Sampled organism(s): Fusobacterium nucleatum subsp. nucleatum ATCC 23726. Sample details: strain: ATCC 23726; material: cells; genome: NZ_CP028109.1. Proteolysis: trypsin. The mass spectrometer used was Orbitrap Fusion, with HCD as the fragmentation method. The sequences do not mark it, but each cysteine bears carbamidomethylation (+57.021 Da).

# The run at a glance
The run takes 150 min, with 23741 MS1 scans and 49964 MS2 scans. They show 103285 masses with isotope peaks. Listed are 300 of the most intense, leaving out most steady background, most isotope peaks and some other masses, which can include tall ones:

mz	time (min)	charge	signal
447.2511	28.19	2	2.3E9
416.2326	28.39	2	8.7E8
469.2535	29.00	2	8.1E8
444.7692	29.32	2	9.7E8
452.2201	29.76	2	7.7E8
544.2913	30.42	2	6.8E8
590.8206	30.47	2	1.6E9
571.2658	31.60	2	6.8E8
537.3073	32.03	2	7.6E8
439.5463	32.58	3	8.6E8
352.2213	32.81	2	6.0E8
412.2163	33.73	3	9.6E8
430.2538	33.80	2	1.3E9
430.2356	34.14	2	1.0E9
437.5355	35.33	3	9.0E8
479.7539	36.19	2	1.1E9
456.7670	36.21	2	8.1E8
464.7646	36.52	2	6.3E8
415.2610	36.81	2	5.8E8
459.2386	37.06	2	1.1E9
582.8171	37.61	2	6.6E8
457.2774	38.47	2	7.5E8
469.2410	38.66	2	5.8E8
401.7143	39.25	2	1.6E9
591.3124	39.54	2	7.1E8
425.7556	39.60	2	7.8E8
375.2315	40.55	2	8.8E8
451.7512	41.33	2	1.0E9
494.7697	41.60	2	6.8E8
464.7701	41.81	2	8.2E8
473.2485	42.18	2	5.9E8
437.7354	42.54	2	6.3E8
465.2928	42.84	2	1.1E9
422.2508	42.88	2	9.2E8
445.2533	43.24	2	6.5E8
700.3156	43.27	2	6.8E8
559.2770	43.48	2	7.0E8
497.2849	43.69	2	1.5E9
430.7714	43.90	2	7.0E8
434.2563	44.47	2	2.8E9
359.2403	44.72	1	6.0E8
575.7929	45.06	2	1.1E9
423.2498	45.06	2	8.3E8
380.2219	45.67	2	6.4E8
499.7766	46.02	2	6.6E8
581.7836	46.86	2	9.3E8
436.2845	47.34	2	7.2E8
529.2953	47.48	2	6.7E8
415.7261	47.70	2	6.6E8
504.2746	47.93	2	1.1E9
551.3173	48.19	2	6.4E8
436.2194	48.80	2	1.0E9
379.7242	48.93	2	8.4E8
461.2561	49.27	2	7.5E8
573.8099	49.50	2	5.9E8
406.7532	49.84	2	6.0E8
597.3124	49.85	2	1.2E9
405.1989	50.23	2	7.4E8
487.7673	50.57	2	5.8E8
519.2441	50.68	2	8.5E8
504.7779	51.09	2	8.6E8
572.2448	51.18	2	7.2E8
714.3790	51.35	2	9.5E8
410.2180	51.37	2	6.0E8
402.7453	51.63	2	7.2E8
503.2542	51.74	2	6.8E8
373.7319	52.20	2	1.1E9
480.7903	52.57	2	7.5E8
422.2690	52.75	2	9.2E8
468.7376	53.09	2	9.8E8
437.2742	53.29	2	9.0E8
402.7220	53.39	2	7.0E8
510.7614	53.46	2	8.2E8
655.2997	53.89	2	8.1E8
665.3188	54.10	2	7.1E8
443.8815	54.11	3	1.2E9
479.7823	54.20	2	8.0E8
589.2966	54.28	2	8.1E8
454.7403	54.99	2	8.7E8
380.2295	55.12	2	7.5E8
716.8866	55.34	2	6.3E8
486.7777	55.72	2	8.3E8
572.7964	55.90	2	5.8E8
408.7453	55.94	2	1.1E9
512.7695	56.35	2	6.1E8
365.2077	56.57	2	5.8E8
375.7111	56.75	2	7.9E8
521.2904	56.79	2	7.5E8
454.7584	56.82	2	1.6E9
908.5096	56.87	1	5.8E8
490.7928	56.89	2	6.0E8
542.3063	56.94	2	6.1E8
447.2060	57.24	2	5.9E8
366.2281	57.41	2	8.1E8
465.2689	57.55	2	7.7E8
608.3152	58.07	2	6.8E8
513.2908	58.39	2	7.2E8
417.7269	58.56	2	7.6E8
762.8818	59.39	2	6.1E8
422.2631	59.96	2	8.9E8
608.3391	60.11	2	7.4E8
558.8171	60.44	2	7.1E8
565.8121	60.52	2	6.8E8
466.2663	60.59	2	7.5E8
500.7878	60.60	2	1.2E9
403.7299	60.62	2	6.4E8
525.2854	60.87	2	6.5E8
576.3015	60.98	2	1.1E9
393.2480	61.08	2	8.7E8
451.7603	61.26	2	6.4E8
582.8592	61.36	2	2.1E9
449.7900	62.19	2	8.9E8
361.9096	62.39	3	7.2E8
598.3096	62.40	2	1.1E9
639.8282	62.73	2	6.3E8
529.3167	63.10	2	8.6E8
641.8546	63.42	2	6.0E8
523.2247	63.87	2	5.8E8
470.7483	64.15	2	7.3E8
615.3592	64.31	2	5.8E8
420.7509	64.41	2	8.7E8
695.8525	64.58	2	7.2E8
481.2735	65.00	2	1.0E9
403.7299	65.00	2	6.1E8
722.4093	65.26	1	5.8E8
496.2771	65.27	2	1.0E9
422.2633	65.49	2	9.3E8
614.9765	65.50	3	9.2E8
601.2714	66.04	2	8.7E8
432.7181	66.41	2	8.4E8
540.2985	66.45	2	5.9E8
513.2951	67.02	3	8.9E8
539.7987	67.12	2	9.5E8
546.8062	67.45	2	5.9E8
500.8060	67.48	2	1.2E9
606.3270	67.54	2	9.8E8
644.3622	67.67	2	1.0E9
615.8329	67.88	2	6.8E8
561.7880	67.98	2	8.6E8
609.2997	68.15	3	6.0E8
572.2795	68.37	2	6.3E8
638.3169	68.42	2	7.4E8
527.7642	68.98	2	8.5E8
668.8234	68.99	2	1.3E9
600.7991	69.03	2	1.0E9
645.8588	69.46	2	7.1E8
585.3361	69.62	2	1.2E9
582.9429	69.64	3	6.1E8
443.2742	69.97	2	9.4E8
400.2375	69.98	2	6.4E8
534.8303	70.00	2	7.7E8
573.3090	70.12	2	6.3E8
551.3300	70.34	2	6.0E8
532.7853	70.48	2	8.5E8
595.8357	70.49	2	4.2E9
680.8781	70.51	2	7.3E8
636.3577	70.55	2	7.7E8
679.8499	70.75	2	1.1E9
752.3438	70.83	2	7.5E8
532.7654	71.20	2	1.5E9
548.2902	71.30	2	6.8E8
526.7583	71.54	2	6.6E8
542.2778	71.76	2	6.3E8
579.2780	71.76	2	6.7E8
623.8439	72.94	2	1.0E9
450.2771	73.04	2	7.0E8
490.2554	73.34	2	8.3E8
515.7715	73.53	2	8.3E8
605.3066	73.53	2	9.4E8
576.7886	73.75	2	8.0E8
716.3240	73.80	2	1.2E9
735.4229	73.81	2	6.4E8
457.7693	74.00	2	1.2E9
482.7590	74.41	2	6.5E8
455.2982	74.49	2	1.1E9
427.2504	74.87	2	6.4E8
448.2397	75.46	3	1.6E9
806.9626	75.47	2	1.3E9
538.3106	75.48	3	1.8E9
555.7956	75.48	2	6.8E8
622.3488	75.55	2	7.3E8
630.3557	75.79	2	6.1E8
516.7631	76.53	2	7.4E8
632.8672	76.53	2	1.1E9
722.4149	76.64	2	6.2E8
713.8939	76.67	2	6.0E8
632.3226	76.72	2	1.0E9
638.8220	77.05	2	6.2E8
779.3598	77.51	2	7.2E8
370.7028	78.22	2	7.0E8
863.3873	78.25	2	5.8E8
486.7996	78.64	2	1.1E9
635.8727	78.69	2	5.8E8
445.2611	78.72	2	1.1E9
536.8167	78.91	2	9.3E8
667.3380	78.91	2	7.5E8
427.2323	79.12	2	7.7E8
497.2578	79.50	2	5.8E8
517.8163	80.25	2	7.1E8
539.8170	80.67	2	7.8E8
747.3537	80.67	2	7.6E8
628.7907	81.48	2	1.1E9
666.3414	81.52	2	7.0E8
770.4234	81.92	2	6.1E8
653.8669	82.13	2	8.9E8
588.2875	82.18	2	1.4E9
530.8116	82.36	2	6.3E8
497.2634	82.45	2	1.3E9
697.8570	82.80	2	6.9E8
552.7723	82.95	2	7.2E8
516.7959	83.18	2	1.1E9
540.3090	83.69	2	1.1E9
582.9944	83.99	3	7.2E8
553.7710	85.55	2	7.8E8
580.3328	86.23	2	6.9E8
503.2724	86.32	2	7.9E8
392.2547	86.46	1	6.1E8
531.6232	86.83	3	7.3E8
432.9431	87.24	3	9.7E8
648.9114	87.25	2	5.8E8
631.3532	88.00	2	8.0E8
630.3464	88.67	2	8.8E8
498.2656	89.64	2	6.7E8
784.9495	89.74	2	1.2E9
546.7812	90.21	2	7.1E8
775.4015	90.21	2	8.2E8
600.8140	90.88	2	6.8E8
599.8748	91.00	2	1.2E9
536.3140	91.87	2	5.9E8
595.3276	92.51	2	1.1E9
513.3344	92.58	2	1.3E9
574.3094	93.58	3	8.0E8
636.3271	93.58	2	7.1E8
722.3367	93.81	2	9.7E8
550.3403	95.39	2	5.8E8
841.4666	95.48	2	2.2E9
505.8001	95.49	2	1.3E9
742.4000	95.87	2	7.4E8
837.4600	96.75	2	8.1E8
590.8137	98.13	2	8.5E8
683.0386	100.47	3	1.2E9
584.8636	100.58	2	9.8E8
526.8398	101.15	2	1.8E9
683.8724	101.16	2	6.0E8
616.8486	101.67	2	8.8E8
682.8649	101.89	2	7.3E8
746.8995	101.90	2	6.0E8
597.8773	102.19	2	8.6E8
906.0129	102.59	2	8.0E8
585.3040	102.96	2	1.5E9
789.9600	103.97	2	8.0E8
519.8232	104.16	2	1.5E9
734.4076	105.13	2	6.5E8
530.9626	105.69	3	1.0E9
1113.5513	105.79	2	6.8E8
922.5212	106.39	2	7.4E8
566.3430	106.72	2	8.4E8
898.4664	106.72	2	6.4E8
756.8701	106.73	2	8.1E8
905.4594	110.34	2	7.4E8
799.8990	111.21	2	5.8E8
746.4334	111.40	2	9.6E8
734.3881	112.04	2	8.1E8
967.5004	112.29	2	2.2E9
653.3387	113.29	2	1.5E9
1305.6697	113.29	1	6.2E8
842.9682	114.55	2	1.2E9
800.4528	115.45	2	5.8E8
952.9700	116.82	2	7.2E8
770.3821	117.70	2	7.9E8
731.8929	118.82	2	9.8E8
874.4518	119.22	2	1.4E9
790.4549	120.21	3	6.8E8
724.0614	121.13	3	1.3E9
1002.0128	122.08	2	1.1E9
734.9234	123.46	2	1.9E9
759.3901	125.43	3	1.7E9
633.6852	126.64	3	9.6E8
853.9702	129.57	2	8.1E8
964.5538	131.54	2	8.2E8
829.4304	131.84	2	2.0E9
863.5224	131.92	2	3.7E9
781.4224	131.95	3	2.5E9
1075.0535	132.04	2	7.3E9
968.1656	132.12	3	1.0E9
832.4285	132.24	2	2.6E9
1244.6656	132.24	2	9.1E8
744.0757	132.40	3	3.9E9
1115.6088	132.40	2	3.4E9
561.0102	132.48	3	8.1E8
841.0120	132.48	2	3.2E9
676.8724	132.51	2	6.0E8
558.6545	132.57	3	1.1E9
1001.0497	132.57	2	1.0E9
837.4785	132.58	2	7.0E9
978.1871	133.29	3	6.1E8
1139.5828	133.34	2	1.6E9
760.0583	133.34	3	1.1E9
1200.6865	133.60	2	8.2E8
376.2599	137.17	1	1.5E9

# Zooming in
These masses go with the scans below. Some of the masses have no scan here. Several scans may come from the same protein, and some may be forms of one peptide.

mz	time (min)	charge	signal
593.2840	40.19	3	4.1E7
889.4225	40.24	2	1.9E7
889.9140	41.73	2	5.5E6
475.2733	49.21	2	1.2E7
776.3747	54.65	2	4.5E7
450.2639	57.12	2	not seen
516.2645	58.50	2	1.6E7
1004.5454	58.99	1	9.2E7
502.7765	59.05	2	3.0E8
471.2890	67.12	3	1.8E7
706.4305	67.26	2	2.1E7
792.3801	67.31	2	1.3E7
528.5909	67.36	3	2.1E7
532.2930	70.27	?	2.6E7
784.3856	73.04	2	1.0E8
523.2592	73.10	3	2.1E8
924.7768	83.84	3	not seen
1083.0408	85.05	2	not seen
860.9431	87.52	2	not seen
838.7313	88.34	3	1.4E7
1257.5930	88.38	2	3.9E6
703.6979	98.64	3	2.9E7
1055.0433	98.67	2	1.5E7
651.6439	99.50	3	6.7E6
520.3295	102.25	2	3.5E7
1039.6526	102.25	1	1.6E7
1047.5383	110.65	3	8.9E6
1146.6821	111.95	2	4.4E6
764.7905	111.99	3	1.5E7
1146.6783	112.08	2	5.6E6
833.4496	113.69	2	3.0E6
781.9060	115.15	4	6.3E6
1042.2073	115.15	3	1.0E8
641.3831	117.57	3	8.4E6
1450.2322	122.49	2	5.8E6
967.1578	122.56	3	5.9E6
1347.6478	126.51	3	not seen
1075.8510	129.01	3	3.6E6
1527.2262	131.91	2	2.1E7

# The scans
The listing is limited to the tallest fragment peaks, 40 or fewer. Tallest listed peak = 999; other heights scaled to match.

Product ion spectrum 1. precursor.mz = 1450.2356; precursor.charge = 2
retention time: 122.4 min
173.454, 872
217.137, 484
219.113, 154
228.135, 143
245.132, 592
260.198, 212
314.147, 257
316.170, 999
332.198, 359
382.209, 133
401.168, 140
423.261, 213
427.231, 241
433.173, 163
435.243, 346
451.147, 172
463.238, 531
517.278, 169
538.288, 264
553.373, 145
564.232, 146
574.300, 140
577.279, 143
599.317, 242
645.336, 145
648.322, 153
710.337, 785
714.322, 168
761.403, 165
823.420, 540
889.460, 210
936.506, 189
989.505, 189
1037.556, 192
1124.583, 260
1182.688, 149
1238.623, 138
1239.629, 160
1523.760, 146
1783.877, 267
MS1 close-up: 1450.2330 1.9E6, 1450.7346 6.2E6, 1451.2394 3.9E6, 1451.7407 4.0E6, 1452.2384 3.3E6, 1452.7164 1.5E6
Matches:
1. MIAFIGGAQINPYGDLNSTIIGDDYIK | 99%
From: Glutaconate CoA-transferase subunit B (gctB, D5RC24)
Peak annotations:
* 260.198 = y2
* 423.261 = y3
* 538.288 = y4
* 710.337 = y6
* 823.420 = y7
* 936.506 = y8
* 1037.556 = y9
* 1124.583 = y10
* 1238.623 = y11
* 1523.760 = y14
* 1783.877 = y16
* 245.132 = b2
* 316.170 = b3
* 463.238 = b4
* 761.403 = b8
* 889.460 = b9
* 217.137 = a2
* 435.243 = a4
* 219.113 = AF internal
* 228.135 = IN internal
* 314.147 = GGAQ internal
* 332.198 = IAF internal
* 401.168 = IGDD internal
* 427.231 = AQIN internal
* 433.173 = PYGD internal
* 451.147 = GDDY internal
* 1239.629 = y11 iso1

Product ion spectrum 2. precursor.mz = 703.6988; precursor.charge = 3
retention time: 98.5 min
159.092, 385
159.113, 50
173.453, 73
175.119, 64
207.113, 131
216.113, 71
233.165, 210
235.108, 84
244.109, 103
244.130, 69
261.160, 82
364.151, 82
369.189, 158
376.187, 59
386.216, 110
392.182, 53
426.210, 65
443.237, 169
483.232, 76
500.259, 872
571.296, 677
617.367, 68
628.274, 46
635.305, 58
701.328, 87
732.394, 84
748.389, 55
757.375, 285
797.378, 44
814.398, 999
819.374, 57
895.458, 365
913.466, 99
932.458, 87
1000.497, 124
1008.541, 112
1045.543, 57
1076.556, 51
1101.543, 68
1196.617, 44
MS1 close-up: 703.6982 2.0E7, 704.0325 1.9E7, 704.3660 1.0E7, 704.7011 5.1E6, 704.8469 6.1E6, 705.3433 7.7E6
Matches:
1. FIDKIDYITSVGWAGGPGGR | 99%
From: Glutaconate CoA-transferase subunit B (gctB, D5RC24)
Peak annotations:
* 175.119 = y1
* 386.216 = y4
* 443.237 = y5
* 500.259 = y6
* 571.296 = y7
* 757.375 = y8
* 814.398 = y9
* 913.466 = y10
* 1000.497 = y11
* 1101.543 = y12
* 261.160 = b2
* 376.187 = b3
* 617.367 = b5
* 732.394 = b6
* 895.458 = b7
* 1008.541 = b8
* 1196.617 = b10
* 369.189 = y4-17
* 426.210 = y5-17
* 483.232 = y6-17
* 244.130 = b4-17^2+
* 233.165 = a2
* 216.113 = GW-28 internal
* 244.109 = GW internal
* 392.182 = IDY internal
* 159.092 = immonium W

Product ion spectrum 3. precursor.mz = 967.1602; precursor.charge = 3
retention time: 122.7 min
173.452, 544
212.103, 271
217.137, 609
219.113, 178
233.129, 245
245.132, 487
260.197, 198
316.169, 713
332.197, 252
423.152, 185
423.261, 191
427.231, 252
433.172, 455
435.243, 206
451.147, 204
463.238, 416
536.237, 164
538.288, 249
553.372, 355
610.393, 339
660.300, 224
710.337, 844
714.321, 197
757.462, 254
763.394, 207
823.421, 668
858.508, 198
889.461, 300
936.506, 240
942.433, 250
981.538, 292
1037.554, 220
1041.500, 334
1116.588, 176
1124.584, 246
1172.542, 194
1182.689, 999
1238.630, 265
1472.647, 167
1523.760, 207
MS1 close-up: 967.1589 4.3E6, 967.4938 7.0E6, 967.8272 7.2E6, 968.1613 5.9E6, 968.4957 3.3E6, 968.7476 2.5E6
Same neutral mass as scan 1, at another charge and at about the same time. Shared peaks include that scan's y4, y6, y7, y8, y9, y10, y11 and y14.
Matches:
1. MIAFIGGAQINPYGDLNSTIIGDDYIK | 99%
From: Glutaconate CoA-transferase subunit B (gctB, D5RC24)
Peak annotations:
* 260.197 = y2
* 423.261 = y3
* 538.288 = y4
* 710.337 = y6
* 823.421 = y7
* 936.506 = y8
* 1037.554 = y9
* 1124.584 = y10
* 1238.630 = y11
* 1523.760 = y14
* 245.132 = b2
* 316.169 = b3
* 463.238 = b4
* 889.461 = b9
* 1116.588 = b11
* 217.137 = a2
* 435.243 = a4
* 212.103 = NP internal
* 219.113 = AF internal
* 332.197 = IAF internal
* 427.231 = AQIN internal
* 433.172 = PYGD internal
* 451.147 = GDDY internal
* 660.300 = PYGDLN internal

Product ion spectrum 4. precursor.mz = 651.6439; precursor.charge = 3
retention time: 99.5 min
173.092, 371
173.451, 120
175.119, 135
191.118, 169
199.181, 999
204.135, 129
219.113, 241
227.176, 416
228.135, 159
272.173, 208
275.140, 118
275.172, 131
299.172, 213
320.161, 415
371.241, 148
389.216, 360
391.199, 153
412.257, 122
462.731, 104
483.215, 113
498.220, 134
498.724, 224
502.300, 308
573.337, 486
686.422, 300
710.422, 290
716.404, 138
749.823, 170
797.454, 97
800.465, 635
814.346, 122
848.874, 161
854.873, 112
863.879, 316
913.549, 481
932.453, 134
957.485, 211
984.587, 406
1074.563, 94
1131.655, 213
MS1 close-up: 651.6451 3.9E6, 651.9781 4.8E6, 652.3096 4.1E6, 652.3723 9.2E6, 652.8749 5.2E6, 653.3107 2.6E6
Matches:
1. LIVESGLMDCSPIEVPR with a calcium ion in place of two protons (+37.947 Da); the site is not settled | 90%
From: Glutaconate CoA-transferase subunit B (gctB, D5RC24)
Peak annotations:
* 175.119 = y1
* 272.173 = y2
* 371.241 = y3
* 710.422 = y6
* 797.454 = y7
* 957.485 = y8
* 749.823 = y13^2+
* 814.346 = y14^2+
* 863.879 = y15^2+
* 227.176 = b2
* 854.873 = y15-18^2+
* 199.181 = a2

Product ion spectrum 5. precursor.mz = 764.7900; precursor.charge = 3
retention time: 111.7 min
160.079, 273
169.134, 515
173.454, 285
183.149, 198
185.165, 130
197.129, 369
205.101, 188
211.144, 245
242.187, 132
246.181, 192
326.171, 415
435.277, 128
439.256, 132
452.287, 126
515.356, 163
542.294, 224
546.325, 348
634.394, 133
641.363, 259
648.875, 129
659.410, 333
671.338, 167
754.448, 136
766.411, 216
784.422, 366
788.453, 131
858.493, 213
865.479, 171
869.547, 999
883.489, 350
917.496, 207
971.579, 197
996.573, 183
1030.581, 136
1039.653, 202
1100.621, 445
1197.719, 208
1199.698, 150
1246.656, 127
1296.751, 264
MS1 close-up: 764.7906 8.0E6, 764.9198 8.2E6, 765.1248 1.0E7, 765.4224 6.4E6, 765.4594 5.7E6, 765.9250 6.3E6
Matches:
1. EIKDGQIVIVGTGLPLIGATVAK | 90%
From: Glutaconate CoA-transferase subunit B (gctB, D5RC24)
Peak annotations:
* 546.325 = y6
* 659.410 = y7
* 869.547 = y9
* 435.277 = y9^2+
* 1039.653 = y11
* 1197.719 = y13
* 671.338 = b6
* 784.422 = b7
* 883.489 = b8
* 996.573 = b9
* 766.411 = b7-18
* 865.479 = b8-18
* 452.287 = PLIGA internal

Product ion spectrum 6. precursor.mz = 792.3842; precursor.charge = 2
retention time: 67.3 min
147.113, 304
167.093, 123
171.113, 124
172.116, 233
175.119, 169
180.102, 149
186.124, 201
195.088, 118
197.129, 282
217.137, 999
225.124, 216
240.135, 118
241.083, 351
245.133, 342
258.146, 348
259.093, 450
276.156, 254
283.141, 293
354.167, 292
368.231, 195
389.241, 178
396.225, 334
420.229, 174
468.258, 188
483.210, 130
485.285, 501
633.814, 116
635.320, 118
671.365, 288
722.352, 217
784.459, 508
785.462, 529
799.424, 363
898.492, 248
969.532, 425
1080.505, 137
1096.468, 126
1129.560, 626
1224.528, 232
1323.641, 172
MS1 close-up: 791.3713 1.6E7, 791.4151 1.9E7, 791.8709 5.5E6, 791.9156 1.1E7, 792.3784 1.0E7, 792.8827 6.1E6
Matches:
1. LM[+15.9949]GHCAVQWPNVR | 99%
From: Glutaconate CoA-transferase subunit B (gctB, D5RC24)
Peak annotations:
* 175.119 = y1
* 485.285 = y4
* 671.365 = y5
* 799.424 = y6
* 898.492 = y7
* 969.532 = y8
* 1129.560 = y9
* 633.814 = y10^2+
* 1323.641 = y11
* 468.258 = y4-17
* 197.129 = b2-64

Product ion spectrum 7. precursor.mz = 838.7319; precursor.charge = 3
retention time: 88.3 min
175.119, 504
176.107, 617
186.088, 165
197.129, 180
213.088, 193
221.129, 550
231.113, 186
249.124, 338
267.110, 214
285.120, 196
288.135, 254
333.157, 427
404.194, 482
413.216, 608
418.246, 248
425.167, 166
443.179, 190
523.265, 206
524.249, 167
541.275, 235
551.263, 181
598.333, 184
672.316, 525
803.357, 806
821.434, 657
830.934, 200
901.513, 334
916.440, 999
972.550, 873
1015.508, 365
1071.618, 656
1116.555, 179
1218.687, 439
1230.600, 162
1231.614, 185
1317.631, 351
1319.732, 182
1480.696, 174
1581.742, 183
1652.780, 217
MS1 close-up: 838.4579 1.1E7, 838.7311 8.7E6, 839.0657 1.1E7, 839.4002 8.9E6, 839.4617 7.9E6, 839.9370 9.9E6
Matches:
1. FTGSGGANGIATYSNTVIMMQHEK | 99%
From: Glutaconate CoA-transferase subunit B (gctB, D5RC24)
Peak annotations:
* 413.216 = y3
* 541.275 = y4
* 672.316 = y5
* 803.357 = y6
* 916.440 = y7
* 1015.508 = y8
* 1116.555 = y9
* 1230.600 = y10
* 1317.631 = y11
* 1480.696 = y12
* 1581.742 = y13
* 1652.780 = y14
* 249.124 = b2
* 523.265 = y4-18
* 524.249 = y4-17
* 231.113 = b2-18
* 288.135 = b3-18
* 221.129 = a2
* 186.088 = AN internal
* 267.110 = HE internal

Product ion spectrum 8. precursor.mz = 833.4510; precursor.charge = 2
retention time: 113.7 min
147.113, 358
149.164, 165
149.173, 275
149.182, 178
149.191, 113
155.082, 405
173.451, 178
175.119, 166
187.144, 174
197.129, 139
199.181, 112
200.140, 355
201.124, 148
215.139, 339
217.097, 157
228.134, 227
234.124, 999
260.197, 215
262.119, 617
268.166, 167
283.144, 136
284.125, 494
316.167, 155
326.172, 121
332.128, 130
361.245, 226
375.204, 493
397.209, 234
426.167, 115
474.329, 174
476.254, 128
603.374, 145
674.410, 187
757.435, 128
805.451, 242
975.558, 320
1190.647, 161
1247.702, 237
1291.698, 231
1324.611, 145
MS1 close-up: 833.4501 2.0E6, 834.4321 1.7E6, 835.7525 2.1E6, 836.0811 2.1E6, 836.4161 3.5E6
Matches:
1. NFLTSQGIMAEITIK | 99%
From: OmpA family protein (HMPREF0397_0908, D5RCH3)
Peak annotations:
* 147.113 = y1
* 260.197 = y2
* 361.245 = y3
* 474.329 = y4
* 603.374 = y5
* 674.410 = y6
* 805.451 = y7
* 975.558 = y9
* 1190.647 = y11
* 1291.698 = y12
* 262.119 = b2
* 375.204 = b3
* 476.254 = b4
* 234.124 = a2
* 187.144 = LT-28 internal
* 197.129 = LT-18 internal
* 215.139 = LT internal
* 316.167 = IMA internal
* 332.128 = MAE internal

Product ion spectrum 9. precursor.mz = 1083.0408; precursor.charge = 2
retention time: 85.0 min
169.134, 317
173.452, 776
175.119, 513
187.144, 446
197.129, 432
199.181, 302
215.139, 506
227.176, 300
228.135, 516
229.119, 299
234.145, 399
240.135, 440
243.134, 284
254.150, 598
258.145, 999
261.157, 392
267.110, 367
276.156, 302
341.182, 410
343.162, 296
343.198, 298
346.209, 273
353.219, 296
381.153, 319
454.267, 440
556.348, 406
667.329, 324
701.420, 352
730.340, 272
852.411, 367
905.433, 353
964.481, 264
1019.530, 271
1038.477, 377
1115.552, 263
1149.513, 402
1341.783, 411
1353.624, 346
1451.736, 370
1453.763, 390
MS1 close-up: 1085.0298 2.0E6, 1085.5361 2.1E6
Matches:
1. ITGVTLQVDAQGEGQYLDEK via the M+1 peak | 85%
2. something else | 15%
From: OmpA family protein (HMPREF0397_0908, D5RCH3)
Peak annotations:
* 276.156 = y2
* 667.329 = y5
* 852.411 = y7
* 1038.477 = y9
* 215.139 = b2
* 258.145 = y2-18
* 1149.513 = y10-17
* 197.129 = b2-18
* 254.150 = b3-18
* 353.219 = b4-18
* 454.267 = b5-18
* 187.144 = a2
* 343.162 = QVD internal
* 343.198 = TLQ internal

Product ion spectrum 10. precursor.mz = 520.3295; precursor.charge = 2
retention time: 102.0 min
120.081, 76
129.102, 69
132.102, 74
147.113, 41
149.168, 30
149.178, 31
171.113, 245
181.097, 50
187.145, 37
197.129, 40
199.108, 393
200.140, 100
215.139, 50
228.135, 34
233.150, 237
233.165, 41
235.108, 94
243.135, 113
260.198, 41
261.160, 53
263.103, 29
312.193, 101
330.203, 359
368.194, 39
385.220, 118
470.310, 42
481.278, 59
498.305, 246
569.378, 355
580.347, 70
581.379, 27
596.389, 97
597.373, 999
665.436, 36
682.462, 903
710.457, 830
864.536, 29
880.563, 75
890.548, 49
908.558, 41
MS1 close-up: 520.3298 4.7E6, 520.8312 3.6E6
Matches:
1. RVEIVIPTI | 99%
From: OmpA family protein (HMPREF0397_0908, D5RCH3)
Peak annotations:
* 132.102 = y1
* 233.150 = y2
* 330.203 = y3
* 385.220 = b3
* 498.305 = b4
* 597.373 = b5
* 710.457 = b6
* 908.558 = b8
* 215.139 = y2-18
* 312.193 = y3-18
* 368.194 = b3-17
* 481.278 = b4-17
* 580.347 = b5-17
* 890.548 = b8-18
* 470.310 = a4
* 569.378 = a5
* 682.462 = a6
* 880.563 = a8
* 171.113 = PT-28 internal
* 181.097 = PT-18 internal
* 199.108 = PT internal
* 243.135 = EI internal

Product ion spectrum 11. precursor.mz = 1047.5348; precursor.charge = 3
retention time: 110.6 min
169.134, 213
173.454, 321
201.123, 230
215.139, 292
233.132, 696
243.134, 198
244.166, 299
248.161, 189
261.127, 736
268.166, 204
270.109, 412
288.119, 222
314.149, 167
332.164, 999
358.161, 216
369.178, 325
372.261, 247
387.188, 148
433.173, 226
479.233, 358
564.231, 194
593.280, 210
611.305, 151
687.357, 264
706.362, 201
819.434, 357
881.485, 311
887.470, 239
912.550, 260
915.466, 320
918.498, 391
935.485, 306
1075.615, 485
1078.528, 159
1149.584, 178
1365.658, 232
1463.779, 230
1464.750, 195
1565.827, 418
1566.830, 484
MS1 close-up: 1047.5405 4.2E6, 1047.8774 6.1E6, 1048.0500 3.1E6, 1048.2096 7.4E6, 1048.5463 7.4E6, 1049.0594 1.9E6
Matches:
1. M[+15.9949]IAFIGGAQINPYGDLNSTIIGDDYIKPK | 90%
From: Glutaconate CoA-transferase subunit B (gctB, D5RC24)
Peak annotations:
* 244.166 = y2
* 372.261 = y3
* 935.485 = y8
* 1463.779 = y13
* 261.127 = b2
* 332.164 = b3
* 479.233 = b4
* 706.362 = b7
* 268.166 = b3-64
* 233.132 = a2
* 314.149 = GGAQ internal
* 433.173 = PYGD internal
Apparently also in the isolation window: DATVLEVTDGCLLIETSEK/2 at m/z 1047.02, with b3 288.119, b4 387.188, y5 593.280, y10 1149.584, y12 1365.658

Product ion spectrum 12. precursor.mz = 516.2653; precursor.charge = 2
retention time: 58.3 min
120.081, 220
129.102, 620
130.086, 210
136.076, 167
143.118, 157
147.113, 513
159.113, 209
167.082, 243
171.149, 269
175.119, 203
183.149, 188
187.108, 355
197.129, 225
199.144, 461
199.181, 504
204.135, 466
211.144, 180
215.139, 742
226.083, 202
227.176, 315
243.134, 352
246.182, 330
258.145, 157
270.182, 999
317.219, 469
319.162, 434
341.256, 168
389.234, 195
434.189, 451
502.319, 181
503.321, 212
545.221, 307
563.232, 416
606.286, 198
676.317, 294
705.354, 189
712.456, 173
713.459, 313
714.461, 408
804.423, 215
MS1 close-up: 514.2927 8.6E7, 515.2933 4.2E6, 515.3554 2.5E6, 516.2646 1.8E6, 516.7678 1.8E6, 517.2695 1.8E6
Matches:
1. ELLIEN[+0.9840]DGK | 99%
From: OmpA family protein (HMPREF0397_0908, D5RCH3)
Peak annotations:
* 147.113 = y1
* 204.135 = y2
* 319.162 = y3
* 434.189 = y4
* 563.232 = y5
* 676.317 = y6
* 243.134 = b2
* 129.102 = y1-18
* 130.086 = y1-17
* 187.108 = y2-17
* 545.221 = y5-18
* 215.139 = a2

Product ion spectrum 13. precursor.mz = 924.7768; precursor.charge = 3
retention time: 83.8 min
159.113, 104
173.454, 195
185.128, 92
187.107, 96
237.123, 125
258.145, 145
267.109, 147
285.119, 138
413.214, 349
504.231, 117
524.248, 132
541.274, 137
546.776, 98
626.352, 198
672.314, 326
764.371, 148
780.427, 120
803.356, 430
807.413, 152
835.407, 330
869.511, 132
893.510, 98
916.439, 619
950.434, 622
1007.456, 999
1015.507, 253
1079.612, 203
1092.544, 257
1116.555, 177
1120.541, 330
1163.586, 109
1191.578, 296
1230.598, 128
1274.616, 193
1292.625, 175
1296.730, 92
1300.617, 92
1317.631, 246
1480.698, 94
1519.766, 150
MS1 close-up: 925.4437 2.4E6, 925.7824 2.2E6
Compared with scan 7, this peptide measures about 258.13 Da heavier. The peaks in common include that scan's y5, y6, y7, y8, y9, y10, y11 and y12.
Matches:
1. TRFTGSGGAN[+0.9840]GIATYSNTVIMMQHEK | 98%
From: Glutaconate CoA-transferase subunit B (gctB, D5RC24)
Peak annotations:
* 413.214 = y3
* 541.274 = y4
* 672.314 = y5
* 803.356 = y6
* 916.439 = y7
* 1015.507 = y8
* 1116.555 = y9
* 1230.598 = y10
* 1317.631 = y11
* 1480.698 = y12
* 764.371 = b8
* 835.407 = b9
* 950.434 = b10
* 1007.456 = b11
* 504.231 = b11^2+
* 1120.541 = b12
* 1191.578 = b13
* 1292.625 = b14
* 258.145 = y2-18
* 524.248 = y4-17
* 1274.616 = b14-18
* 807.413 = a9
* 1092.544 = a12
* 1163.586 = a13
* 185.128 = IA internal
* 267.109 = HE internal

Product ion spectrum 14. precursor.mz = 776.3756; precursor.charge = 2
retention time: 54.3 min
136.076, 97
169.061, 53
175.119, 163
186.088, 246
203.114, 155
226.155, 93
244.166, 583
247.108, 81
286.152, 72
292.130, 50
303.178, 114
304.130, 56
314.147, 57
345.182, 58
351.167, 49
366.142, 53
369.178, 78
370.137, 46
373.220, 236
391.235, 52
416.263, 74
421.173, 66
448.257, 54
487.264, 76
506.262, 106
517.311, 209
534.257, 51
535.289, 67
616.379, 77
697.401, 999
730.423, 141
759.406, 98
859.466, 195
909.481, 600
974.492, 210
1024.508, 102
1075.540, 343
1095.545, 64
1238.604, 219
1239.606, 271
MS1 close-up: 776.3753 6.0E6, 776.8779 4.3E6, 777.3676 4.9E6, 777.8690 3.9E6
Matches:
1. GAGQYTDENVTIQR | 99%
From: OmpA family protein (HMPREF0397_0908, D5RCH3)
Peak annotations:
* 175.119 = y1
* 303.178 = y2
* 416.263 = y3
* 517.311 = y4
* 616.379 = y5
* 730.423 = y6
* 859.466 = y7
* 974.492 = y8
* 1075.540 = y9
* 1238.604 = y10
* 186.088 = b3
* 314.147 = b4
* 286.152 = y2-17
* 136.076 = immonium Y
Apparently also in the isolation window: GAEGGSADPDPLNPTR/2 at m/z 777.36, with y3 373.220, y4 487.264, y6 697.401, y8 909.481, y9 1024.508, y10 1095.545, y12 1239.606

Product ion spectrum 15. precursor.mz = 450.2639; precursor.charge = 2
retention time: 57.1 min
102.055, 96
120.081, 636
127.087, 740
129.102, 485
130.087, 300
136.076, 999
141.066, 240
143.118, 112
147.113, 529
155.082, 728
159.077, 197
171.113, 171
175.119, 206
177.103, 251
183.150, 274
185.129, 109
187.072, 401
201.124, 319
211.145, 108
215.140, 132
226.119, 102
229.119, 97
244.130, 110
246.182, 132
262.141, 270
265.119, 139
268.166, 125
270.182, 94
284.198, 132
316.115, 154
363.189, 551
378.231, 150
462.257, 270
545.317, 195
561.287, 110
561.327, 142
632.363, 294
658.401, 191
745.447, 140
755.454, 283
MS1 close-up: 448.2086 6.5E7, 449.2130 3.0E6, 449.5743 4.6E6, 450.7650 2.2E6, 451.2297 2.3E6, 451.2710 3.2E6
Matches:
1. GPLAVVTDK | 99%
From: Glutaconate CoA-transferase subunit B (gctB, D5RC24)
Peak annotations:
* 147.113 = y1
* 262.141 = y2
* 363.189 = y3
* 462.257 = y4
* 561.327 = y5
* 632.363 = y6
* 745.447 = y7
* 155.082 = b2
* 268.166 = b3
* 129.102 = y1-18
* 130.087 = y1-17
* 244.130 = y2-18
* 127.087 = a2
* 270.182 = AVV internal
* 284.198 = LAV internal

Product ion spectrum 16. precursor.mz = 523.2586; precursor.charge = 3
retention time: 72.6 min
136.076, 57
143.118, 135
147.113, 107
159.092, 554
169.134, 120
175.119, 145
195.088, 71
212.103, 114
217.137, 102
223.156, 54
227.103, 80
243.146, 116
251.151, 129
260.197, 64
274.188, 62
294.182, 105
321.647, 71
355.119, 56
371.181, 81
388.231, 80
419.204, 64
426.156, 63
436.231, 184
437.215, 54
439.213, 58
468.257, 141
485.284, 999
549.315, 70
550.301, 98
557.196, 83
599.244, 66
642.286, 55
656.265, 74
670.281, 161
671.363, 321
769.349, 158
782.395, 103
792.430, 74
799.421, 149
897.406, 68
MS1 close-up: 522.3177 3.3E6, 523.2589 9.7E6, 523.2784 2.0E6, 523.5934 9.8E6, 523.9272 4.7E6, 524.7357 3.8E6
Against scan 6, the neutral mass is about 16.00 Da lighter. Shared peaks include that scan's y1, y4, y5 and y6.
Matches:
1. LMGHCAVQWPNVR | 99%
From: Glutaconate CoA-transferase subunit B (gctB, D5RC24)
Peak annotations:
* 175.119 = y1
* 274.188 = y2
* 388.231 = y3
* 485.284 = y4
* 243.146 = y4^2+
* 671.363 = y5
* 799.421 = y6
* 439.213 = b4
* 599.244 = b5
* 670.281 = b6
* 769.349 = b7
* 897.406 = b8
* 468.257 = y4-17
* 782.395 = y6-17
* 217.137 = a2
* 642.286 = a6
* 195.088 = GH internal
* 212.103 = PN internal
* 355.119 = GHC internal
* 426.156 = GHCA internal
* 159.092 = immonium W

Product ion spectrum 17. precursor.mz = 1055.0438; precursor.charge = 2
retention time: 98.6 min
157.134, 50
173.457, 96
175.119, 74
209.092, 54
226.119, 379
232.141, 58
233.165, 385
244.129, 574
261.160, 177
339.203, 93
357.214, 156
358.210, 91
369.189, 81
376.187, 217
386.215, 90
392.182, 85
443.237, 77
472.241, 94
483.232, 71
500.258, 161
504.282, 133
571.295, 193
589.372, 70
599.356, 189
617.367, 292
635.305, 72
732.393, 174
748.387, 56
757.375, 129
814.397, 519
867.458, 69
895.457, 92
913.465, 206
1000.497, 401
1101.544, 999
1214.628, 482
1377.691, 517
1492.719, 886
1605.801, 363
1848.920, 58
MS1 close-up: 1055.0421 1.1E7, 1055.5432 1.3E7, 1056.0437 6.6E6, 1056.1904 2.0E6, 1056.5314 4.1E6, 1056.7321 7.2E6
Same neutral mass as scan 2, at another charge and at about the same time. Shared peaks include scan 2's y5, y6, y7, y8, y9, y10, y11 and y12.
Matches:
1. FIDKIDYITSVGWAGGPGGR | 99%
From: Glutaconate CoA-transferase subunit B (gctB, D5RC24)
Peak annotations:
* 175.119 = y1
* 232.141 = y2
* 386.215 = y4
* 443.237 = y5
* 500.258 = y6
* 571.295 = y7
* 757.375 = y8
* 814.397 = y9
* 913.465 = y10
* 1000.497 = y11
* 1101.544 = y12
* 1214.628 = y13
* 1377.691 = y14
* 1492.719 = y15
* 1605.801 = y16
* 867.458 = y17^2+
* 1848.920 = y18
* 261.160 = b2
* 376.187 = b3
* 504.282 = b4
* 617.367 = b5
* 732.393 = b6
* 895.457 = b7
* 369.189 = y4-17
* 483.232 = y6-17
* 599.356 = b5-18
* 233.165 = a2
* 589.372 = a5
* 244.129 = DK internal
* 357.214 = IDK internal
* 392.182 = IDY internal
* 472.241 = DKID internal

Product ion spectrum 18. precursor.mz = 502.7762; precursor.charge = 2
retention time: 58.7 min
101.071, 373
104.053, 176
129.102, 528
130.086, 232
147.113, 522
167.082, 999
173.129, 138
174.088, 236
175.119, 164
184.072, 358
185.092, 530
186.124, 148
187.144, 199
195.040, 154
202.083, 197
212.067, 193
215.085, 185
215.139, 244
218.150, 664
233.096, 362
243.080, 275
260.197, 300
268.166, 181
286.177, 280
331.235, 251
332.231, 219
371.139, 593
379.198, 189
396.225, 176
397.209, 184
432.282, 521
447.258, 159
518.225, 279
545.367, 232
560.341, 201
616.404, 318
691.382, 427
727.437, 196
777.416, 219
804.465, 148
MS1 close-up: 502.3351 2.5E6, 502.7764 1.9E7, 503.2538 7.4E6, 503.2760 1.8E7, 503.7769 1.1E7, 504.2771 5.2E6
Matches:
1. EMQAITIAK | 99%
From: Glutaconate CoA-transferase subunit B (gctB, D5RC24)
Peak annotations:
* 147.113 = y1
* 218.150 = y2
* 331.235 = y3
* 432.282 = y4
* 545.367 = y5
* 616.404 = y6
* 129.102 = y1-18
* 130.086 = y1-17
* 727.437 = y7-17
* 243.080 = b2-18
* 371.139 = b3-18
* 233.096 = a2
* 268.166 = AIT-18 internal
* 286.177 = AIT internal
* 101.071 = immonium Q
* 104.053 = immonium M

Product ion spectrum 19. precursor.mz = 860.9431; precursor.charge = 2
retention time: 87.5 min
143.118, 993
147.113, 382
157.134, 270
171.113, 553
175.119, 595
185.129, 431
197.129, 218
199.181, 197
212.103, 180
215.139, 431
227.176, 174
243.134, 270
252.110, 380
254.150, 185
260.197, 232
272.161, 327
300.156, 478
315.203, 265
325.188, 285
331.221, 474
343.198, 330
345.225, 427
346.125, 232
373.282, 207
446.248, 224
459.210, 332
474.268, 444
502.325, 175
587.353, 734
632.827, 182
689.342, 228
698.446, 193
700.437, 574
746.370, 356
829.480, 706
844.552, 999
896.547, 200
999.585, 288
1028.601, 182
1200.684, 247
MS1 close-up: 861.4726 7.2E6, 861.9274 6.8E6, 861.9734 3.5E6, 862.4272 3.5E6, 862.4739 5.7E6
Matches: unknown

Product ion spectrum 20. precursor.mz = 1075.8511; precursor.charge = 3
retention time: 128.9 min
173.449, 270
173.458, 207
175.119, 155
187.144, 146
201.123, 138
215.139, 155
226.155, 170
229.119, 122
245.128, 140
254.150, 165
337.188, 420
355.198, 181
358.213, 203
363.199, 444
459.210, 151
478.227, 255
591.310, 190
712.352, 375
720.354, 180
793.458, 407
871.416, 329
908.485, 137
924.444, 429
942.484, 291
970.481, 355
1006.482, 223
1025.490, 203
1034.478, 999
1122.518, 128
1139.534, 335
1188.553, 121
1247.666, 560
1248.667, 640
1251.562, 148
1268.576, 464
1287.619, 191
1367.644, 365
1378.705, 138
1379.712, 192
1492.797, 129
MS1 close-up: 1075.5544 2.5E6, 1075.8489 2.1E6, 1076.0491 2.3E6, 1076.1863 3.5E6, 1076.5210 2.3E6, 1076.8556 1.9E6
Matches:
1. RM[+15.9949]YLAGYYPGVTIEDIVENTGFEIDTSR | 99%
From: Glutaconate CoA-transferase subunit B (gctB, D5RC24)
Peak annotations:
* 175.119 = y1
* 363.199 = y3
* 478.227 = y4
* 591.310 = y5
* 720.354 = y6
* 924.444 = y8
* 1025.490 = y9
* 1139.534 = y10
* 1268.576 = y11
* 1367.644 = y12
* 871.416 = b7
* 1034.478 = b8
* 1188.553 = b10
* 1287.619 = b11
* 1122.518 = y10-17
* 970.481 = b17-18^2+
* 1006.482 = a8
* 187.144 = TI-28 internal
* 201.123 = VT internal
* 215.139 = TI internal
* 229.119 = DI internal
* 254.150 = PGV internal
* 355.198 = PGVT internal
* 459.210 = TIED internal
Apparently also in the isolation window: AVDQPFLMPIEDVFTITGR/2 at m/z 1075.05, with y7 793.458, y8 908.485, y11 1247.666, y12 1378.705

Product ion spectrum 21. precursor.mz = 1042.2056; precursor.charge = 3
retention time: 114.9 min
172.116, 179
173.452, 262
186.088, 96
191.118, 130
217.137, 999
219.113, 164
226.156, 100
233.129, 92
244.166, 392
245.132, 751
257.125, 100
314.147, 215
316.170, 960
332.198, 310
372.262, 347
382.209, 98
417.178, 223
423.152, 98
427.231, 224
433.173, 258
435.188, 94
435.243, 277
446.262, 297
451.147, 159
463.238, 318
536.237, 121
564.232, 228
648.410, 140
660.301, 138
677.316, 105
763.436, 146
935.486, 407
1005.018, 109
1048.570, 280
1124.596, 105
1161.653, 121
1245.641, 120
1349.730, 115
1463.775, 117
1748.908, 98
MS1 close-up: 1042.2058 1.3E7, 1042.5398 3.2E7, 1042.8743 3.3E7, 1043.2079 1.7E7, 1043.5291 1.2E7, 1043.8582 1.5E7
Compared with scan 11, the neutral mass is about 15.99 Da lighter. The peaks in common include that scan's y2, y3, y8 and y13. Moved by the same mass: that scan's b2 to 245.132, b3 to 316.170, b4 to 463.238.
Matches:
1. MIAFIGGAQINPYGDLNSTIIGDDYIKPK | 99%
From: Glutaconate CoA-transferase subunit B (gctB, D5RC24)
Peak annotations:
* 244.166 = y2
* 372.262 = y3
* 648.410 = y5
* 763.436 = y6
* 935.486 = y8
* 1048.570 = y9
* 1161.653 = y10
* 1349.730 = y12
* 1463.775 = y13
* 1748.908 = y16
* 1005.018 = y18^2+
* 245.132 = b2
* 316.170 = b3
* 463.238 = b4
* 226.156 = y2-18
* 217.137 = a2
* 435.243 = a4
* 186.088 = GGA internal
* 191.118 = AF-28 internal
* 219.113 = AF internal
* 257.125 = GAQ internal
* 314.147 = GGAQ internal
* 332.198 = IAF internal
* 427.231 = AQIN internal
* 433.173 = PYGD internal
* 451.147 = GDDY internal
* 660.301 = PYGDLN internal

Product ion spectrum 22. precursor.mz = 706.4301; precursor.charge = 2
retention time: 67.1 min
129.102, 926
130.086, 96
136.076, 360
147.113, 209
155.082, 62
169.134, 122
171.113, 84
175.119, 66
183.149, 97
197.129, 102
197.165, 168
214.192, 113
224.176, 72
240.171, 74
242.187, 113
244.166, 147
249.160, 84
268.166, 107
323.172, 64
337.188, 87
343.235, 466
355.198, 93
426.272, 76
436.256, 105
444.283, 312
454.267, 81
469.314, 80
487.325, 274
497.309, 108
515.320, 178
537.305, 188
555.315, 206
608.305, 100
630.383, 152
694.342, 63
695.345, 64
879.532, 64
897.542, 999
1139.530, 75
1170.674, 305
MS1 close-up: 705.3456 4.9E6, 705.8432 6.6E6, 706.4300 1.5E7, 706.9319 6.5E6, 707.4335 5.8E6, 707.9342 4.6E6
Matches:
1. KISSVPGISVTPVK | 90%
From: OmpA family protein (HMPREF0397_0908, D5RCH3)
Peak annotations:
* 147.113 = y1
* 343.235 = y3
* 444.283 = y4
* 630.383 = y6
* 897.542 = y9
* 1170.674 = y12
* 242.187 = b2
* 515.320 = b5
* 129.102 = y1-18
* 130.086 = y1-17
* 426.272 = y4-18
* 879.532 = y9-18
* 224.176 = b2-18
* 497.309 = b5-18
* 214.192 = a2
* 487.325 = a5
* 155.082 = PG internal
* 169.134 = VP-28 internal
* 171.113 = GI internal
* 197.129 = VP internal
* 268.166 = PGI internal
* 355.198 = PGIS internal
* 454.267 = PGISV internal
* 555.315 = PGISVT internal

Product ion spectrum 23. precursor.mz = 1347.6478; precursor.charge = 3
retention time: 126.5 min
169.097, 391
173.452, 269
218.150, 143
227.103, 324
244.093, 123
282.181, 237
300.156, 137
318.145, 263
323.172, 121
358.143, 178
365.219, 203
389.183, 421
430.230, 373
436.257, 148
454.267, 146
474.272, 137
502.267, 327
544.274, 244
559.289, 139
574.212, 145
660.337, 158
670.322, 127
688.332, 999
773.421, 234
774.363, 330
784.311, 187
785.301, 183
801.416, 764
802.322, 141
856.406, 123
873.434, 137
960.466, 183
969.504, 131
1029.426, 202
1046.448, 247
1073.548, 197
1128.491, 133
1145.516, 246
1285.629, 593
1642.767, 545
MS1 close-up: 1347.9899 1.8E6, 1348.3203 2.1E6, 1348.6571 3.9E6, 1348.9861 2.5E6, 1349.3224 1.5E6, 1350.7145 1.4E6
Matches:
1. EVSNENEMLVPGYALGEIPAITAPEMPDLSVTENPDAK | 90%
From: OmpA family protein (HMPREF0397_0908, D5RCH3)
Peak annotations:
* 218.150 = y2
* 430.230 = y4
* 544.274 = y5
* 774.363 = y7
* 873.434 = y8
* 960.466 = y9
* 1073.548 = y10
* 1285.629 = y12
* 1642.767 = y15
* 802.322 = b7
* 1046.448 = b9
* 1145.516 = b10
* 856.406 = y8-17
* 784.311 = b7-18
* 785.301 = b7-17
* 1029.426 = b9-17
* 1128.491 = b10-17
* 169.097 = PA internal
* 227.103 = PE internal
* 244.093 = NE internal
* 282.181 = IPA internal
* 300.156 = LGE internal
* 318.145 = PGY internal
* 358.143 = PEM internal
* 389.183 = PGYA internal
* 454.267 = PAITA internal
* 502.267 = PGYAL internal
* 559.289 = PGYALG internal

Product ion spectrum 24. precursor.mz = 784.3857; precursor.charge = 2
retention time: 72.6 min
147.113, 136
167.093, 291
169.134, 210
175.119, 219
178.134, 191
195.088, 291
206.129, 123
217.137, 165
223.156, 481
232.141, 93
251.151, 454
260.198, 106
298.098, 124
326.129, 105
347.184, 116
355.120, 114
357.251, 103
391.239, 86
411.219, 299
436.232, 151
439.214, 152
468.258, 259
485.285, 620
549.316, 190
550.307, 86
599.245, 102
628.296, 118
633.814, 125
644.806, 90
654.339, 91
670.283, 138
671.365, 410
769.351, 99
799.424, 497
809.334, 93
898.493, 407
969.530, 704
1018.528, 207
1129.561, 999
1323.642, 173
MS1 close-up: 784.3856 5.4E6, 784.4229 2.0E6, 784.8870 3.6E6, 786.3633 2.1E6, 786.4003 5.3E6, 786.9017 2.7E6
The same neutral mass as scan 16, in a different charge state and at about the same time. Shared peaks include scan 16's b4, b5, b6, b7, y1, y4, y5 and y6.
Matches:
1. LMGHCAVQWPNVR | 99%
From: Glutaconate CoA-transferase subunit B (gctB, D5RC24)
Peak annotations:
* 175.119 = y1
* 485.285 = y4
* 671.365 = y5
* 799.424 = y6
* 898.493 = y7
* 969.530 = y8
* 1129.561 = y9
* 633.814 = y10^2+
* 1323.642 = y11
* 439.214 = b4
* 599.245 = b5
* 670.283 = b6
* 769.351 = b7
* 468.258 = y4-17
* 654.339 = y5-17
* 217.137 = a2
* 411.219 = a4
* 167.093 = GH-28 internal
* 195.088 = GH internal
* 298.098 = HC internal
* 326.129 = MGH internal
* 355.120 = GHC internal

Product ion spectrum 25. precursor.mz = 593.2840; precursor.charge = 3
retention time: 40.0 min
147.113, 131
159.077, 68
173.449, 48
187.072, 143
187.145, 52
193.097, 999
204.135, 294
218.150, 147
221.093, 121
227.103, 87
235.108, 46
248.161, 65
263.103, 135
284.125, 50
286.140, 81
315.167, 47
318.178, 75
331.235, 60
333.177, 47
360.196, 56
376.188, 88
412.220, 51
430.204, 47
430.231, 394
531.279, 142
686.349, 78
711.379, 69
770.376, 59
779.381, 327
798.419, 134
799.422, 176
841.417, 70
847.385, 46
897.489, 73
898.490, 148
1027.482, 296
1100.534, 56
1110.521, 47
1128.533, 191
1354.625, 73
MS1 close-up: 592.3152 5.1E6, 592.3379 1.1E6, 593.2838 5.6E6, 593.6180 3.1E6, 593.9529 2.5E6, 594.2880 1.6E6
Matches:
1. GYGESRPIASNDTPEGK | 99%
From: OmpA family protein (HMPREF0397_0908, D5RCH3)
Peak annotations:
* 147.113 = y1
* 204.135 = y2
* 333.177 = y3
* 430.231 = y4
* 531.279 = y5
* 847.385 = y8
* 686.349 = y13^2+
* 779.381 = y15^2+
* 221.093 = b2
* 315.167 = y3-18
* 412.220 = y4-18
* 770.376 = y15-18^2+
* 193.097 = a2
* 159.077 = AS internal
* 187.072 = GE internal
* 227.103 = PE internal
* 284.125 = PEG internal
* 430.204 = GESR internal

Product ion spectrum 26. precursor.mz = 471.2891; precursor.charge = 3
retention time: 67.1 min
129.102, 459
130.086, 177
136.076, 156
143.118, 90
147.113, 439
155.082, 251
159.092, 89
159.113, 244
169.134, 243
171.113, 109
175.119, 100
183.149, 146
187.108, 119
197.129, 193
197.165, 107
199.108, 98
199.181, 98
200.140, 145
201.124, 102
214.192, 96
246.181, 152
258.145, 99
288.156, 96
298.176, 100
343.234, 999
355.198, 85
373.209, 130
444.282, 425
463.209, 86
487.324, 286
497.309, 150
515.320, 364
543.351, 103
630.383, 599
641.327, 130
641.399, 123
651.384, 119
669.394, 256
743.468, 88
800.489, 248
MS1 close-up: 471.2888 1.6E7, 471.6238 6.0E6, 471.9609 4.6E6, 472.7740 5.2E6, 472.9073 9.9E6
Same neutral mass as scan 22, at another charge and at about the same time. The peaks in common include that scan's b5, y1, y3, y4 and y6.
Matches:
1. KISSVPGISVTPVK | 99%
From: OmpA family protein (HMPREF0397_0908, D5RCH3)
Peak annotations:
* 147.113 = y1
* 246.181 = y2
* 343.234 = y3
* 444.282 = y4
* 543.351 = y5
* 630.383 = y6
* 743.468 = y7
* 800.489 = y8
* 515.320 = b5
* 669.394 = b7
* 129.102 = y1-18
* 130.086 = y1-17
* 497.309 = b5-18
* 298.176 = b6-17^2+
* 651.384 = b7-18
* 214.192 = a2
* 487.324 = a5
* 641.399 = a7
* 143.118 = GI-28 internal
* 155.082 = PG internal
* 159.113 = SV-28 internal
* 169.134 = VP-28 internal
* 171.113 = GI internal
* 187.108 = SV internal
* 197.129 = VP internal
* 199.108 = TP internal
* 201.124 = IS internal
* 258.145 = GIS internal
* 288.156 = ISS internal
* 355.198 = PGIS internal

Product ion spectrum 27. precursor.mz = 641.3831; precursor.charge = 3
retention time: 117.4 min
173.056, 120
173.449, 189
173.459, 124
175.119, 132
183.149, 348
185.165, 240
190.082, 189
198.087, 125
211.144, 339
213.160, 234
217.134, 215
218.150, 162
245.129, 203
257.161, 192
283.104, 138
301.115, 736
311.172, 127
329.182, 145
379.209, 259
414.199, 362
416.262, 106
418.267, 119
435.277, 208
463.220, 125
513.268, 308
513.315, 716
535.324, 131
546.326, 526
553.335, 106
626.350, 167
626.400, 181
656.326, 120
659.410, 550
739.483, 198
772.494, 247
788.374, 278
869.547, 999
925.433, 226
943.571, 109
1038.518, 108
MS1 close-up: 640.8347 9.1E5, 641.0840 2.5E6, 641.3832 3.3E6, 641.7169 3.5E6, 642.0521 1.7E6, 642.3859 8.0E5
Relative to scan 5, this peptide measures about 370.22 Da lighter. Recurring here: scan 5's y6, y7, y9 and y9^2+. Moved by the same mass: scan 5's b6 to 301.115 (b3 here), b7 to 414.199 (b4 here), b8 to 513.268 (b5 here), b9 to 626.350 (b6 here).
Matches:
1. DGQIVIVGTGLPLIGATVAK | 99%
From: Glutaconate CoA-transferase subunit B (gctB, D5RC24)
Peak annotations:
* 218.150 = y2
* 418.267 = y4
* 546.326 = y6
* 659.410 = y7
* 772.494 = y8
* 869.547 = y9
* 435.277 = y9^2+
* 173.056 = b2
* 301.115 = b3
* 414.199 = b4
* 513.268 = b5
* 626.350 = b6
* 283.104 = b3-18
* 183.149 = LP-28 internal
* 185.165 = IV-28 internal
* 211.144 = LP internal
* 213.160 = IV internal
* 329.182 = GTGL internal
* 553.335 = PLIGAT internal
Apparently also in the isolation window: AGEADLVIAGGTESMSGAGFILPGAIR/4 at m/z 640.83, with y1 175.119, y4 416.262, y5 513.315, y6 626.400, b7 656.326, y7 739.483, y9 943.571

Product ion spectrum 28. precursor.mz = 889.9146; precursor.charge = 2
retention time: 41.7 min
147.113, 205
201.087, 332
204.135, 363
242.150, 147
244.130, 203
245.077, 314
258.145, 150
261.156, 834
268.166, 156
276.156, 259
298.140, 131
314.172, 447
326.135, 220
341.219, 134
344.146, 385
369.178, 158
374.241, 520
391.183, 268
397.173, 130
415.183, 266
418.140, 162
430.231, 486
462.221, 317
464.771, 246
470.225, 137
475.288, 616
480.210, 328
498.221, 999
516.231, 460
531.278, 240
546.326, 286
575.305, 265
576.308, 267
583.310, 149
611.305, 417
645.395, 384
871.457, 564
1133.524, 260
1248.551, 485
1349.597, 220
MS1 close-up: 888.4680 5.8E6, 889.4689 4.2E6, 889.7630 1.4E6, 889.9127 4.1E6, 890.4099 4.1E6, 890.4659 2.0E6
Against scan 25, the neutral mass is about 0.98 Da heavier. Shared peaks include scan 25's y1, y2, y4 and y5.
Matches:
1. GYGESRPIASN[+0.9840]DTPEGK | 80%
2. something else | 20%
From: OmpA family protein (HMPREF0397_0908, D5RCH3), if the peptide is right
Peak annotations:
* 147.113 = y1
* 204.135 = y2
* 430.231 = y4
* 531.278 = y5
* 1133.524 = b11
* 1248.551 = b12
* 1349.597 = b13

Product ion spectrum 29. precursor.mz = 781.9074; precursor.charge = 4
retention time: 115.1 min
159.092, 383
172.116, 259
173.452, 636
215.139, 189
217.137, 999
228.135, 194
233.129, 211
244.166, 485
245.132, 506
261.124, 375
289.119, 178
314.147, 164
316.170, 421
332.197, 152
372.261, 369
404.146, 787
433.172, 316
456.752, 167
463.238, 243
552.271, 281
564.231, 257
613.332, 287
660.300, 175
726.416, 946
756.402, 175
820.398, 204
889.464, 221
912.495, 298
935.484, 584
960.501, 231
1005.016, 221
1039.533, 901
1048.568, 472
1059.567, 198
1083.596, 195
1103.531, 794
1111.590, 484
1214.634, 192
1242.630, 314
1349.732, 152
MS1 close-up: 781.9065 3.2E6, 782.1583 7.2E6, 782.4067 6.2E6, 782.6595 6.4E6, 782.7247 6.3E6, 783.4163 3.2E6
Same neutral mass as scan 21, at another charge and at about the same time. Recurring here: scan 21's b3, b4, y2, y3, y8, y9, y12 and y18^2+.
Matches:
1. MIAFIGGAQINPYGDLNSTIIGDDYIKPK | 90%
From: Glutaconate CoA-transferase subunit B (gctB, D5RC24)
Peak annotations:
* 244.166 = y2
* 372.261 = y3
* 935.484 = y8
* 1048.568 = y9
* 1349.732 = y12
* 1005.016 = y18^2+
* 245.132 = b2
* 316.170 = b3
* 463.238 = b4
* 889.464 = b9
* 217.137 = a2
* 228.135 = IGG internal
* 314.147 = GGAQ internal
* 332.197 = IAF internal
* 433.172 = PYGD internal
* 660.300 = PYGDLN internal

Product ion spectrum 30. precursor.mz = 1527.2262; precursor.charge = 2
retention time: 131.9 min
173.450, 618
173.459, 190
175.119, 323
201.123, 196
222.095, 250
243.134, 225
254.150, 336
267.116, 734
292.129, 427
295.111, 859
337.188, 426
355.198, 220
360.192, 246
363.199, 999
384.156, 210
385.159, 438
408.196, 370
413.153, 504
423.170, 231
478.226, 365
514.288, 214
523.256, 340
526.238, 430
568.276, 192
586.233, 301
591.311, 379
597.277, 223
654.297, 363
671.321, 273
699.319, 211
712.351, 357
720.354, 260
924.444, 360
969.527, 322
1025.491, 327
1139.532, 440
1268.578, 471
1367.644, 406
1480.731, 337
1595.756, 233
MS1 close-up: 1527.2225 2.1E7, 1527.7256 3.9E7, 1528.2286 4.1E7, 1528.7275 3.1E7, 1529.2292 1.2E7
Relative to scan 20, this peptide measures about 172.09 Da lighter. Recurring here: scan 20's y4, y5, y6, y8, y9, y10, y11 and y12. Moved by the same mass: scan 20's b7 to 699.319 (b6 here).
Matches:
1. MYLAGYYPGVTIEDIVENTGFEIDTSR | 99%
From: Glutaconate CoA-transferase subunit B (gctB, D5RC24)
Peak annotations:
* 175.119 = y1
* 363.199 = y3
* 478.226 = y4
* 591.311 = y5
* 720.354 = y6
* 924.444 = y8
* 1025.491 = y9
* 1139.532 = y10
* 1268.578 = y11
* 1367.644 = y12
* 1480.731 = y13
* 1595.756 = y14
* 295.111 = b2
* 408.196 = b3
* 699.319 = b6
* 267.116 = a2
* 671.321 = a6
* 201.123 = VT internal
* 243.134 = IE internal
* 254.150 = PGV internal
* 292.129 = AGY internal
* 355.198 = PGVT internal
* 384.156 = GYY internal

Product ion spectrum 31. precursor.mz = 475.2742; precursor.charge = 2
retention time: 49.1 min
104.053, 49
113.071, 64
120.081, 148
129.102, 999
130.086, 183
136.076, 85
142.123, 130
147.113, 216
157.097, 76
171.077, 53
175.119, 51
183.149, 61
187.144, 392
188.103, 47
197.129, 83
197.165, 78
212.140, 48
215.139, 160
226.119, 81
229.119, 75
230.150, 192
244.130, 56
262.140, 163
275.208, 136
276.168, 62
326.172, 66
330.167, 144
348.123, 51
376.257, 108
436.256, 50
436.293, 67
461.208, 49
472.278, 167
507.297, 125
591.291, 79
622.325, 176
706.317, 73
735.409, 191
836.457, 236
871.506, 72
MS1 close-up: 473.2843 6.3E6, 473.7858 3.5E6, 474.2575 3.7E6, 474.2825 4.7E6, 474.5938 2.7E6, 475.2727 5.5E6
Matches:
1. ITLDMTKK | 99%
From: OmpA family protein (HMPREF0397_0908, D5RCH3)
Peak annotations:
* 147.113 = y1
* 275.208 = y2
* 376.257 = y3
* 507.297 = y4
* 622.325 = y5
* 735.409 = y6
* 836.457 = y7
* 215.139 = b2
* 129.102 = y1-18
* 130.086 = y1-17
* 197.129 = b2-18
* 187.144 = a2
* 330.167 = TLD internal
* 348.123 = DMT internal
* 461.208 = TLDM internal
* 104.053 = immonium M

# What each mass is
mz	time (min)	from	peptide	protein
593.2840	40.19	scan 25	GYGESRPIASNDTPEGK	OmpA family protein (D5RCH3)
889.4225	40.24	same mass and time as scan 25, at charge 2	GYGESRPIASNDTPEGK	OmpA family protein (D5RCH3)
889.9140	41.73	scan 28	GYGESRPIASN[+0.9840]DTPEGK (uncertain)	OmpA family protein (D5RCH3), if the peptide is right
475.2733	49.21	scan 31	ITLDMTKK	OmpA family protein (D5RCH3)
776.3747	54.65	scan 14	GAGQYTDENVTIQR	OmpA family protein (D5RCH3)
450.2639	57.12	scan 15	GPLAVVTDK	gctB
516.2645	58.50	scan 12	ELLIEN[+0.9840]DGK	OmpA family protein (D5RCH3)
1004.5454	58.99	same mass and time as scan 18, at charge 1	EMQAITIAK	gctB
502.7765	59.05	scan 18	EMQAITIAK	gctB
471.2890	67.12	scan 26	KISSVPGISVTPVK	OmpA family protein (D5RCH3)
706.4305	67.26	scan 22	KISSVPGISVTPVK	OmpA family protein (D5RCH3)
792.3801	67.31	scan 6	LM[+15.9949]GHCAVQWPNVR	gctB
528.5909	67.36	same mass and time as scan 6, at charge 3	LM[+15.9949]GHCAVQWPNVR	gctB
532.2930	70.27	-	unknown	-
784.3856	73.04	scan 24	LMGHCAVQWPNVR	gctB
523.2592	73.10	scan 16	LMGHCAVQWPNVR	gctB
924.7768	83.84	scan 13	TRFTGSGGAN[+0.9840]GIATYSNTVIMMQHEK	gctB
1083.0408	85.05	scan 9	ITGVTLQVDAQGEGQYLDEK via the M+1 peak	OmpA family protein (D5RCH3)
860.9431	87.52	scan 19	unknown	-
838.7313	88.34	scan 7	FTGSGGANGIATYSNTVIMMQHEK	gctB
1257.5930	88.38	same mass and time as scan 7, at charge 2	FTGSGGANGIATYSNTVIMMQHEK	gctB
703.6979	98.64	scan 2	FIDKIDYITSVGWAGGPGGR	gctB
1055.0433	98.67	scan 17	FIDKIDYITSVGWAGGPGGR	gctB
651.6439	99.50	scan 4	LIVESGLMDCSPIEVPR and a calcium ion in place of two protons (+37.947 Da), position not fixed by the fragments	gctB
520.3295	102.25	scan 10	RVEIVIPTI	OmpA family protein (D5RCH3)
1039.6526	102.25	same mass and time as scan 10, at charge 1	RVEIVIPTI	OmpA family protein (D5RCH3)
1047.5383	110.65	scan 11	M[+15.9949]IAFIGGAQINPYGDLNSTIIGDDYIKPK	gctB
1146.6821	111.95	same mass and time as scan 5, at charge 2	EIKDGQIVIVGTGLPLIGATVAK	gctB
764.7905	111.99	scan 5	EIKDGQIVIVGTGLPLIGATVAK	gctB
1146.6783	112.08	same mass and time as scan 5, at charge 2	EIKDGQIVIVGTGLPLIGATVAK	gctB
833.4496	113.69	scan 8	NFLTSQGIMAEITIK	OmpA family protein (D5RCH3)
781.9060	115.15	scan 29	MIAFIGGAQINPYGDLNSTIIGDDYIKPK	gctB
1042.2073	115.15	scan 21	MIAFIGGAQINPYGDLNSTIIGDDYIKPK	gctB
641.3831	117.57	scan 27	DGQIVIVGTGLPLIGATVAK	gctB
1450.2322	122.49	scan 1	MIAFIGGAQINPYGDLNSTIIGDDYIK	gctB
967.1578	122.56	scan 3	MIAFIGGAQINPYGDLNSTIIGDDYIK	gctB
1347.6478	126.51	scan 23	EVSNENEMLVPGYALGEIPAITAPEMPDLSVTENPDAK	OmpA family protein (D5RCH3)
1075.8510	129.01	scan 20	RM[+15.9949]YLAGYYPGVTIEDIVENTGFEIDTSR	gctB
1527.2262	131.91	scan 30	MYLAGYYPGVTIEDIVENTGFEIDTSR	gctB

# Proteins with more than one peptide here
- Scans 1, 2, 3, 4, 5, 6, 7, 11, 13, 15, 16, 17, 18, 20, 21, 24, 27, 29 and 30: 13 peptides of Glutaconate CoA-transferase subunit B (gctB, D5RC24). These scans cover residues 12-43, 52-68, 75-87, 103-157, 160-179, 189-197 and 208-235 of its 267 residues.
- Scans 8, 9, 10, 12, 14, 22, 23, 25, 26 and 31: 9 peptides of OmpA family protein (HMPREF0397_0908, D5RCH3). These scans cover residues 38-96, 132-145, 157-176, 232-240, 350-381 and 386-394 of its 394 residues. Scan 28 may belong here too.